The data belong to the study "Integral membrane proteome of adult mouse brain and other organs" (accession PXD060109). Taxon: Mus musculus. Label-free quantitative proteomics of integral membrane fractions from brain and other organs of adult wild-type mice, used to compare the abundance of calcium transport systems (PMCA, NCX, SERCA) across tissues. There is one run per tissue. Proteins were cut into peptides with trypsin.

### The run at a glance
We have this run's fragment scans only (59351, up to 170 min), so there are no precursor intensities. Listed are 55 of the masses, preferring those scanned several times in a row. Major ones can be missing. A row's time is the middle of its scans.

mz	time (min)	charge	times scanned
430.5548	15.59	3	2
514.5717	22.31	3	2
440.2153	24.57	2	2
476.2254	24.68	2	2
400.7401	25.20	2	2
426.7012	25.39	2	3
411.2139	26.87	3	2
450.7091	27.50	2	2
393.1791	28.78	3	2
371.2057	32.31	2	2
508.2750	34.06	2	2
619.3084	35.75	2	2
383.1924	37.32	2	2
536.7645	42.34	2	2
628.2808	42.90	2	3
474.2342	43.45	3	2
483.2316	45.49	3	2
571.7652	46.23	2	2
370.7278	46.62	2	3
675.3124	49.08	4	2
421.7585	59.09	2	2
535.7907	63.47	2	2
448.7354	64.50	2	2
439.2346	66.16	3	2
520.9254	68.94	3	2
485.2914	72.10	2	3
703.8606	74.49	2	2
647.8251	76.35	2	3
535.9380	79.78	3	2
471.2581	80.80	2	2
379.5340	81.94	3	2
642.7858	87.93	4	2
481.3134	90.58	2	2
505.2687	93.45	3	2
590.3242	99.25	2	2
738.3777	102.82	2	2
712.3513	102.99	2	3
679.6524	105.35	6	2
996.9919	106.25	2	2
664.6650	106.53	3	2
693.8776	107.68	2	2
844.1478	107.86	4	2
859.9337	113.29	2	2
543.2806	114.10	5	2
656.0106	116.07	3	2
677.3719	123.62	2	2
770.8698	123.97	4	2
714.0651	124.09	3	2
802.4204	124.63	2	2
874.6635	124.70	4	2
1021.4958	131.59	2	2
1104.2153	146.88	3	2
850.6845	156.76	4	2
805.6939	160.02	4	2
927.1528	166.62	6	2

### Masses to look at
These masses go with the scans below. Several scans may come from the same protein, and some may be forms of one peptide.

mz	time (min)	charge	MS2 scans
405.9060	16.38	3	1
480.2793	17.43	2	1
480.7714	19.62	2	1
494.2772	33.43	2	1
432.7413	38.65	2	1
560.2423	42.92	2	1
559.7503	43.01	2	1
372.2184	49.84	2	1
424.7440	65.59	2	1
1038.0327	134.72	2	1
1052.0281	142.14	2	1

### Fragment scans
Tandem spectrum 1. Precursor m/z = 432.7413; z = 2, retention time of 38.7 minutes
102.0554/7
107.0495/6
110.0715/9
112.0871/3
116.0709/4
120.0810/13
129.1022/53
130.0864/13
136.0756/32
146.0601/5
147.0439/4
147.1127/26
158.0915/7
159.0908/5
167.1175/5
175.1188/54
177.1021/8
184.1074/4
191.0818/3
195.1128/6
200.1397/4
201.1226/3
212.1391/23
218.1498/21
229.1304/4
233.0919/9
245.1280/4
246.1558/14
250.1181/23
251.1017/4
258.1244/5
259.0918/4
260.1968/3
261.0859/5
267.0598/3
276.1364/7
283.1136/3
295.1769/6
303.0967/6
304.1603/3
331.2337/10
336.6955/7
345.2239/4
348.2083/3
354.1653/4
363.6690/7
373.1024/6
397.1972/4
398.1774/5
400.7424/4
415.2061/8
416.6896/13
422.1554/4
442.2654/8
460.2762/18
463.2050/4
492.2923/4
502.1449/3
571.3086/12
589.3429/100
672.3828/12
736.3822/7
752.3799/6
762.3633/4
Peptide candidates:
1. KM[+15.9949]PFIGR | confident, 99%
Protein: Sphingosine-1-phosphate lyase 1 (Sgpl1, Q8R0X7)
Peak identities: 175.1188 (y1); 345.2239 (y3); 492.2923 (y4); 589.3429 (y5); 295.1769 (y5^2); 736.3822 (y6); 276.1364 (b2); 158.0915 (y1-NH3); 672.3828 (y6-CH4SO); 212.1391 (b2-CH4SO); 258.1244 (b2-H2O); 400.7424 (parent-CH4SO^2); 112.0871 (imm(R-NH3)); 120.0810 (imm(F))

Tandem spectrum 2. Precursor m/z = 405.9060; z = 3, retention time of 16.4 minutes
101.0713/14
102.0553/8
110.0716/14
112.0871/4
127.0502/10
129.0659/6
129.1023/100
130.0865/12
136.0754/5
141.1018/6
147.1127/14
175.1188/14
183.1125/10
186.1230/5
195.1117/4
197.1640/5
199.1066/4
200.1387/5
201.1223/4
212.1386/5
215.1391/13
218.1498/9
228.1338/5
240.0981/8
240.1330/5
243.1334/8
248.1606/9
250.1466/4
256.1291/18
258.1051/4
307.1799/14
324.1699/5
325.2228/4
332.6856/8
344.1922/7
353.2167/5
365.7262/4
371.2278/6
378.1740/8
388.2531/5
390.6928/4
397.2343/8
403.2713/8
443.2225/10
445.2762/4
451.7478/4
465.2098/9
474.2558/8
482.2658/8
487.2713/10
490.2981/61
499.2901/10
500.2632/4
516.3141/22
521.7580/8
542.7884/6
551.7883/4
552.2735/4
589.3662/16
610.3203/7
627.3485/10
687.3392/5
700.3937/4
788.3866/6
Peptide candidates:
1. KIEQQVSK[+57.0215]AK | fairly confident, 90%
Protein: Sphingosine-1-phosphate lyase 1 (Sgpl1, Q8R0X7)
Peak identities: 147.1127 (y1); 218.1498 (y2); 403.2713 (y3); 490.2981 (y4); 589.3662 (y5); 371.2278 (b3); 499.2901 (b4); 250.1466 (b4^2); 627.3485 (b5); 129.1023 (y1-H2O); 130.0865 (y1-NH3); 200.1387 (y2-H2O); 201.1223 (y2-NH3); 700.3937 (y6-NH3); 353.2167 (b3-H2O); 482.2658 (b4-NH3); 610.3203 (b5-NH3); 344.1922 (internal SK[+57.0215]A); 443.2225 (internal QQVS); 101.0713 (imm(Q)); 102.0553 (imm(E))

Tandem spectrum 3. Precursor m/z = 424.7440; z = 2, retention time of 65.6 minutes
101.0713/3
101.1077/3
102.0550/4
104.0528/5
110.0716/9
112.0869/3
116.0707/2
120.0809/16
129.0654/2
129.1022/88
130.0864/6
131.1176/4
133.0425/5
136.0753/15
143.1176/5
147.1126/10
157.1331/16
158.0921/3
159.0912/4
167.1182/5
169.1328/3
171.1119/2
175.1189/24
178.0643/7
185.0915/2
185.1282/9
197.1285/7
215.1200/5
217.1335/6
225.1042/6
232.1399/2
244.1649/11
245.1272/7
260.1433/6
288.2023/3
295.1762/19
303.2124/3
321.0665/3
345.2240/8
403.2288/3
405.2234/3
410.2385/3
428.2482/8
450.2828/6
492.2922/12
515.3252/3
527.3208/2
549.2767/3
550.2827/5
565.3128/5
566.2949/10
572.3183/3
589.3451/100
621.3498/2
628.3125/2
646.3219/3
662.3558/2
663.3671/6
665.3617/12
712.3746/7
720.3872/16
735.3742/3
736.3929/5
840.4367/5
Compared with scan 1, this peptide measures about 15.99 Da lighter. Recurring here: that scan's y1, y3, y4, y5 and y5^2. Shifted by that mass: that scan's b2 to 260.1433, y6 to 720.3872.
Peptide candidates:
1. KMPFIGR | confident, 99%
Protein: Sphingosine-1-phosphate lyase 1 (Sgpl1, Q8R0X7)
Peak identities: 175.1189 (y1); 232.1399 (y2); 345.2240 (y3); 492.2922 (y4); 589.3451 (y5); 295.1762 (y5^2); 720.3872 (y6); 260.1433 (b2); 158.0921 (y1-NH3); 572.3183 (y5-NH3); 101.1077 (a1); 104.0528 (imm(M)); 112.0869 (imm(R-NH3)); 120.0809 (imm(F))
Probable second peptide in the scan: IC[+57.0215]C[+57.0215]QFDFKR/3 at m/z 425.20, with 303.2124 (y2); 450.2828 (y3); 565.3128 (y4); 712.3746 (y5); 840.4367 (y6)

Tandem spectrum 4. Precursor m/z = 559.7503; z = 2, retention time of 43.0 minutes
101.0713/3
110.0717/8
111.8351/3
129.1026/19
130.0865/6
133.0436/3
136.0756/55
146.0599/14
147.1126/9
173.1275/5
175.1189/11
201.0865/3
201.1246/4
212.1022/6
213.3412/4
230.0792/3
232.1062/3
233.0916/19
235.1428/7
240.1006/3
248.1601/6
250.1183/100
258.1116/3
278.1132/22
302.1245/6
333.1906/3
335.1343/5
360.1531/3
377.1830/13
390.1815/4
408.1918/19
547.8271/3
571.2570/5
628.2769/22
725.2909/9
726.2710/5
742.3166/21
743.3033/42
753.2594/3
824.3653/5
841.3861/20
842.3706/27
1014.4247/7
Peptide candidates:
1. NYVNGYC[+57.0215]TK | confident, 99%
Protein: Sphingosine-1-phosphate lyase 1 (Sgpl1, Q8R0X7)
Peak identities: 147.1126 (y1); 248.1601 (y2); 408.1918 (y3); 571.2570 (y4); 628.2769 (y5); 742.3166 (y6); 841.3861 (y7); 278.1132 (b2); 377.1830 (b3); 129.1026 (y1-H2O); 130.0865 (y1-NH3); 390.1815 (y3-H2O); 725.2909 (y6-NH3); 824.3653 (y7-NH3); 360.1531 (b3-NH3); 250.1183 (a2); 335.1343 (internal NGY); 133.0436 (imm(C(cam))); 136.0756 (imm(Y))

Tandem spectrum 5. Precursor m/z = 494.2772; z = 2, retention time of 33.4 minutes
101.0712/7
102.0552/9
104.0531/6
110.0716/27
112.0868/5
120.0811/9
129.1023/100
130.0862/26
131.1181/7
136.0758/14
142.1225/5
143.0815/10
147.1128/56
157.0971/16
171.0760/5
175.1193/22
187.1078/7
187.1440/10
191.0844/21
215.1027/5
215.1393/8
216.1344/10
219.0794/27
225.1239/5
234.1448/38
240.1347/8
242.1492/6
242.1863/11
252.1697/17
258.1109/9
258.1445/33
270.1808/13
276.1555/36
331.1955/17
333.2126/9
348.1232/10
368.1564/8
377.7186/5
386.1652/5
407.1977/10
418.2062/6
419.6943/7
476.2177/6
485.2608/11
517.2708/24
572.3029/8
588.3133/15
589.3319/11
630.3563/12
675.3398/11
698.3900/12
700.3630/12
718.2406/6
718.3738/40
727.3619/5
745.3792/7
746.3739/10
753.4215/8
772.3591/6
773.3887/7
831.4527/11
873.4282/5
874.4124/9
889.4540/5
Peptide candidates:
1. [+27.9949]-KIEQQVSK | leaning, 80%
2. K[+27.9949]IEQQVSK | doubtful, 5%
Protein: Sphingosine-1-phosphate lyase 1 (Sgpl1, Q8R0X7)
Peak identities (top candidate): 147.1128 (y1); 234.1448 (y2); 333.2126 (y3); 589.3319 (y5); 718.3738 (y6); 831.4527 (y7); 157.0971 (b1); 270.1808 (b2); 130.0862 (y1-NH3); 216.1344 (y2-H2O); 572.3029 (y5-NH3); 700.3630 (y6-H2O); 252.1697 (b2-H2O); 129.1023 (a1); 242.1863 (a2); 187.1078 (internal VS); 258.1109 (internal EQ); 368.1564 (internal EQQ-H2O); 386.1652 (internal EQQ); 101.0712 (imm(Q)); 102.0552 (imm(E))

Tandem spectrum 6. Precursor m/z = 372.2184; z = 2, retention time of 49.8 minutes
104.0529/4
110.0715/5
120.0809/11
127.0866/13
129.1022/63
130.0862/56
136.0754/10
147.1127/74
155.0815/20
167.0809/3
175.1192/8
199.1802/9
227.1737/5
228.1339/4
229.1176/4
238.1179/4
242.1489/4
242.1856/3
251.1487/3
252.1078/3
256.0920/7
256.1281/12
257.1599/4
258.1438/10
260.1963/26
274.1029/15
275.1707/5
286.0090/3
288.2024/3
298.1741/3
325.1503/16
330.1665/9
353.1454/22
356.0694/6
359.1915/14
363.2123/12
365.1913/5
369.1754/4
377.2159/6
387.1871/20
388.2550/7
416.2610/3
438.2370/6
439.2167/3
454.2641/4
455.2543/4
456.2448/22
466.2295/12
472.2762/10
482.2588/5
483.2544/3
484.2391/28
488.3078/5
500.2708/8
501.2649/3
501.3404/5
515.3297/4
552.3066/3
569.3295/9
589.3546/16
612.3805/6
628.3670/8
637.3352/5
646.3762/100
Peptide candidates:
1. PGTDLLK | confident, 98%
Protein: Sphingosine-1-phosphate lyase 1 (Sgpl1, Q8R0X7)
Peak identities: 147.1127 (y1); 260.1963 (y2); 488.3078 (y4); 589.3546 (y5); 646.3762 (y6); 155.0815 (b2); 256.1281 (b3); 484.2391 (b5); 129.1022 (y1-H2O); 130.0862 (y1-NH3); 242.1856 (y2-H2O); 628.3670 (y6-H2O); 238.1179 (b3-H2O); 353.1454 (b4-H2O); 466.2295 (b5-H2O); 127.0866 (a2); 228.1339 (a3); 456.2448 (a5); 363.2123 (parent-H2O^2); 199.1802 (internal LL-CO); 227.1737 (internal LL); 229.1176 (internal DL); 256.0920 (internal GTD-H2O); 274.1029 (internal GTD); 330.1665 (internal TDL); 387.1871 (internal GTDL)

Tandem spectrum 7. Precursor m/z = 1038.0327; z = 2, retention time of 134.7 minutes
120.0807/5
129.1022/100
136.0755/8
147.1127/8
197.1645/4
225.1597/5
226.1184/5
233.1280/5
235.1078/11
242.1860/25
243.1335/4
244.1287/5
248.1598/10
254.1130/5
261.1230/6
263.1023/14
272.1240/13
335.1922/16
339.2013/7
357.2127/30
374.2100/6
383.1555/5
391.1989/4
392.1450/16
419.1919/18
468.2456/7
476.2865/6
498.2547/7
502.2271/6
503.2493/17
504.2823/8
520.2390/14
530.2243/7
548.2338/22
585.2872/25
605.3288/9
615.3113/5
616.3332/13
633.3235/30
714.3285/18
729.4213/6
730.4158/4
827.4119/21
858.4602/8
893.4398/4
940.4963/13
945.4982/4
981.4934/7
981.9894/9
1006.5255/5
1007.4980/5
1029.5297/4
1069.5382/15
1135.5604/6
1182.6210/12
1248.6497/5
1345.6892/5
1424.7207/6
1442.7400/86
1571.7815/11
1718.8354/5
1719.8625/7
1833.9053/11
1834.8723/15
Peptide candidates:
1. LKDFEPYLEILESYSTK | confident, 99%
Protein: Sphingosine-1-phosphate lyase 1 (Sgpl1, Q8R0X7)
Peak identities: 147.1127 (y1); 248.1598 (y2); 335.1922 (y3); 498.2547 (y4); 585.2872 (y5); 714.3285 (y6); 827.4119 (y7); 940.4963 (y8); 1069.5382 (y9); 1182.6210 (y10); 1345.6892 (y11); 1442.7400 (y12); 1571.7815 (y13); 1718.8354 (y14); 981.4934 (y16^2); 242.1860 (b2); 357.2127 (b3); 504.2823 (b4); 633.3235 (b5); 893.4398 (b7); 1006.5255 (b8); 1135.5604 (b9); 1248.6497 (b10); 129.1022 (y1-H2O); 1424.7207 (y12-H2O); 225.1597 (b2-NH3); 339.2013 (b3-H2O); 615.3113 (b5-H2O); 476.2865 (a4); 605.3288 (a5); 233.1280 (internal PY-CO); 235.1078 (internal DF-CO); 243.1335 (internal LE); 244.1287 (internal KD); 261.1230 (internal PY); 263.1023 (internal DF); 374.2100 (internal PYL); 391.1989 (internal KDF); 392.1450 (internal DFE); 503.2493 (internal EPYL); 520.2390 (internal KDFE); 616.3332 (internal PYLEI); 729.4213 (internal PYLEIL); 120.0807 (imm(F)); 136.0755 (imm(Y)); 981.9894 (y16^2 isotope)

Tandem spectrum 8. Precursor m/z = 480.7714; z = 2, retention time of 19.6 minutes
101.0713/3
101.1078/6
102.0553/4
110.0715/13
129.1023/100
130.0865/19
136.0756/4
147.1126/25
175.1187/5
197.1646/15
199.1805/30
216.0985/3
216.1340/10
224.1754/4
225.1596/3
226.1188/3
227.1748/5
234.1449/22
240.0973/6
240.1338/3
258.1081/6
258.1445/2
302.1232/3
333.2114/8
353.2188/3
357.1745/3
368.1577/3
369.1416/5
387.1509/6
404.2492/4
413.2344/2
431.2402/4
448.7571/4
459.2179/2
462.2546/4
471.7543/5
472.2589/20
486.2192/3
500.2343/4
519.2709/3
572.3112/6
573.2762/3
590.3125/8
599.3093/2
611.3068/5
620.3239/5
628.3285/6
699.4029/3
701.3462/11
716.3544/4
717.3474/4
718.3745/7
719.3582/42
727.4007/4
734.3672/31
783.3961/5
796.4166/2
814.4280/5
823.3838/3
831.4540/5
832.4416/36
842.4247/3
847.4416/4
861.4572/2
Peptide candidates:
1. KIEQQ[+0.9840]VSK | fairly confident, 95%
Protein: Sphingosine-1-phosphate lyase 1 (Sgpl1, Q8R0X7)
Peak identities: 147.1126 (y1); 234.1449 (y2); 333.2114 (y3); 462.2546 (y4); 590.3125 (y5); 719.3582 (y6); 832.4416 (y7); 628.3285 (b5); 727.4007 (b6); 814.4280 (b7); 129.1023 (y1-H2O); 130.0865 (y1-NH3); 216.1340 (y2-H2O); 701.3462 (y6-H2O); 224.1754 (b2-H2O); 225.1596 (b2-NH3); 353.2188 (b3-H2O); 611.3068 (b5-NH3); 796.4166 (b7-H2O); 101.1078 (a1); 699.4029 (a6); 472.2589 (parent-NH3^2); 240.0973 (internal EQ-H2O); 258.1081 (internal EQ); 357.1745 (internal QQ[+0.9840]V); 369.1416 (internal EQQ[+0.9840]-H2O); 387.1509 (internal EQQ[+0.9840]); 486.2192 (internal EQQ[+0.9840]V); 500.2343 (internal IEQQ[+0.9840]); 101.0713 (imm(Q)); 102.0553 (imm(E))

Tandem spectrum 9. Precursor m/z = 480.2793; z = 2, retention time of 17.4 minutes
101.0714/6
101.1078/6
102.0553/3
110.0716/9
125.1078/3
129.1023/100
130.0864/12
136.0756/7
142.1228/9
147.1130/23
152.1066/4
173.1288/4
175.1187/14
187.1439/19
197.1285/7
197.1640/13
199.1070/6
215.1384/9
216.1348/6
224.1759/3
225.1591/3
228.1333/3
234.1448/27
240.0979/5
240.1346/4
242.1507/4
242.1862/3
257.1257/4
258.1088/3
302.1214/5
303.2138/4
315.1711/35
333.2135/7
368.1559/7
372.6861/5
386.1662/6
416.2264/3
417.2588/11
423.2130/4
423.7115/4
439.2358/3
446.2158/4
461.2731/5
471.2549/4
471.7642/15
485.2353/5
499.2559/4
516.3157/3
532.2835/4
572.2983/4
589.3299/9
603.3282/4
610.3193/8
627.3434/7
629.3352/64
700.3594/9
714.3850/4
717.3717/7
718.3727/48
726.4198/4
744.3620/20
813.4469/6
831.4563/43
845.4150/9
Compared with scan 8, this peptide measures about 0.98 Da lighter. The peaks in common include scan 8's y1, y2 and y3. Moved by the same mass: scan 8's b5 to 627.3434, b6 to 726.4198, b7 to 813.4469, y4 to 461.2731, y5 to 589.3299.
Peptide candidates:
1. KIEQQVSK | confident, 99%
Protein: Sphingosine-1-phosphate lyase 1 (Sgpl1, Q8R0X7)
Peak identities: 147.1130 (y1); 234.1448 (y2); 333.2135 (y3); 461.2731 (y4); 589.3299 (y5); 718.3727 (y6); 831.4563 (y7); 242.1862 (b2); 627.3434 (b5); 726.4198 (b6); 813.4469 (b7); 129.1023 (y1-H2O); 130.0864 (y1-NH3); 216.1348 (y2-H2O); 572.2983 (y5-NH3); 700.3594 (y6-H2O); 224.1759 (b2-H2O); 225.1591 (b2-NH3); 610.3193 (b5-NH3); 101.1078 (a1); 471.7642 (parent-NH3^2); 368.1559 (internal EQQ-H2O); 386.1662 (internal EQQ); 485.2353 (internal EQQV); 101.0714 (imm(Q)); 102.0553 (imm(E))

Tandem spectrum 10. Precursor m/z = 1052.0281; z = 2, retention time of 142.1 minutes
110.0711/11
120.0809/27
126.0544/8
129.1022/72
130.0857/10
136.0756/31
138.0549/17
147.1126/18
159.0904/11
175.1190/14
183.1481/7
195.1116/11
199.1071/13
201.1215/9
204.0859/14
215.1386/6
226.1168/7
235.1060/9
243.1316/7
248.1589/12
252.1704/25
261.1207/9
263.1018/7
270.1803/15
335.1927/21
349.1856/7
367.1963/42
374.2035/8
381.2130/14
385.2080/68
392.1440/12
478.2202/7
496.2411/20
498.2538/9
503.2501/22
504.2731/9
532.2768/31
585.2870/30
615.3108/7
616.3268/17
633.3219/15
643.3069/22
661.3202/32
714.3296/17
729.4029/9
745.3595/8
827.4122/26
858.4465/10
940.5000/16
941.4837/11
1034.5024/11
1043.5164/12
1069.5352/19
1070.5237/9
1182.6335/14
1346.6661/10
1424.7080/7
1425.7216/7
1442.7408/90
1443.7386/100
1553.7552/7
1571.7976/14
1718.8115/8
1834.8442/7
Compared with scan 7, the neutral mass is about 27.99 Da heavier. The peaks in common include scan 7's y5, y6, y7, y8, y9, y10, y12 and y13. Shifted by that mass: scan 7's b2 to 270.1803, b3 to 385.2080, b4 to 532.2768, b5 to 661.3202.
Peptide candidates:
1. [+27.9949]-LKDFEPYLEILESYSTK | leaning, 80%
2. LK[+27.9949]DFEPYLEILESYSTK | doubtful, 5%
Protein: Sphingosine-1-phosphate lyase 1 (Sgpl1, Q8R0X7)
Peak identities (top candidate): 147.1126 (y1); 248.1589 (y2); 335.1927 (y3); 498.2538 (y4); 585.2870 (y5); 714.3296 (y6); 827.4122 (y7); 940.5000 (y8); 1069.5352 (y9); 1182.6335 (y10); 1442.7408 (y12); 1571.7976 (y13); 270.1803 (b2); 385.2080 (b3); 532.2768 (b4); 661.3202 (b5); 129.1022 (y1-H2O); 130.0857 (y1-NH3); 1425.7216 (y12-NH3); 1553.7552 (y13-H2O); 252.1704 (b2-H2O); 367.1963 (b3-H2O); 643.3069 (b5-H2O); 633.3219 (a5); 1043.5164 (parent-NH3^2); 215.1386 (internal LE-CO); 235.1060 (internal DF-CO); 243.1316 (internal LE); 261.1207 (internal PY); 263.1018 (internal DF); 392.1440 (internal DFE); 503.2501 (internal EPYL); 120.0809 (imm(F)); 136.0756 (imm(Y)); 1443.7386 (y12 isotope)

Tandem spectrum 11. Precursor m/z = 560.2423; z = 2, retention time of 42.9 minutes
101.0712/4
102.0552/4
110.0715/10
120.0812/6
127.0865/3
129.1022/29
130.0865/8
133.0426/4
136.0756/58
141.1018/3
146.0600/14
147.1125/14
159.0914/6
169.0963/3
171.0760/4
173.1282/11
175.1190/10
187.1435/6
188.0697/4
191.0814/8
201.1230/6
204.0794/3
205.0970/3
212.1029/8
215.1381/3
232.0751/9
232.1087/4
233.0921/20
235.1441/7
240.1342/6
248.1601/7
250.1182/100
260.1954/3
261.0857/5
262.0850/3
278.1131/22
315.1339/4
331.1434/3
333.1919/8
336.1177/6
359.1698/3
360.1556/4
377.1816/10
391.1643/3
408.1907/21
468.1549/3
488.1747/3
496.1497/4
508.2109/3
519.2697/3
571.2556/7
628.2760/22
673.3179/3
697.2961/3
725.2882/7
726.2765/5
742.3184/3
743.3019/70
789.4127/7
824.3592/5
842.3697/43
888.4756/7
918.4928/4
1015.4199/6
Compared with scan 4, this peptide measures about 0.98 Da heavier. The peaks in common include scan 4's b2, b3, y1, y2, y3, y4 and y5. Shifted by that mass: scan 4's y6 to 743.3019, y7 to 842.3697.
Peptide candidates:
1. NYVN[+0.9840]GYC[+57.0215]TK | confident, 99%
Protein: Sphingosine-1-phosphate lyase 1 (Sgpl1, Q8R0X7)
Peak identities: 147.1125 (y1); 248.1601 (y2); 408.1907 (y3); 571.2556 (y4); 628.2760 (y5); 743.3019 (y6); 842.3697 (y7); 278.1131 (b2); 377.1816 (b3); 129.1022 (y1-H2O); 130.0865 (y1-NH3); 391.1643 (y3-NH3); 725.2882 (y6-H2O); 726.2765 (y6-NH3); 824.3592 (y7-H2O); 261.0857 (b2-NH3); 359.1698 (b3-H2O); 360.1556 (b3-NH3); 250.1182 (a2); 262.0850 (internal C[+57.0215]T); 336.1177 (internal N[+0.9840]GY); 496.1497 (internal N[+0.9840]GYC[+57.0215]); 133.0426 (imm(C(cam))); 136.0756 (imm(Y))

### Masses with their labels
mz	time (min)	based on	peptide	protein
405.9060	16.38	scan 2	KIEQQVSK[+57.0215]AK	Sgpl1
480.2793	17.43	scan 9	KIEQQVSK	Sgpl1
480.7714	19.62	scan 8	KIEQQ[+0.9840]VSK	Sgpl1
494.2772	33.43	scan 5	[+27.9949]-KIEQQVSK (site uncertain)	Sgpl1
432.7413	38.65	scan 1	KM[+15.9949]PFIGR	Sgpl1
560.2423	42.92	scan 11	NYVN[+0.9840]GYC[+57.0215]TK	Sgpl1
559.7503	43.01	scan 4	NYVNGYC[+57.0215]TK	Sgpl1
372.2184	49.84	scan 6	PGTDLLK	Sgpl1
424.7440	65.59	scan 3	KMPFIGR	Sgpl1
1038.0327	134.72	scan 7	LKDFEPYLEILESYSTK	Sgpl1
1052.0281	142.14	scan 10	[+27.9949]-LKDFEPYLEILESYSTK (site uncertain)	Sgpl1

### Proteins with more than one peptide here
- Scans 1, 2, 3, 4, 5, 6, 7, 8, 9, 10 and 11: 6 peptides of Sphingosine-1-phosphate lyase 1 (Sgpl1, Q8R0X7). These scans cover residues 2-25, 28-36 and 80-96 of its 568 residues.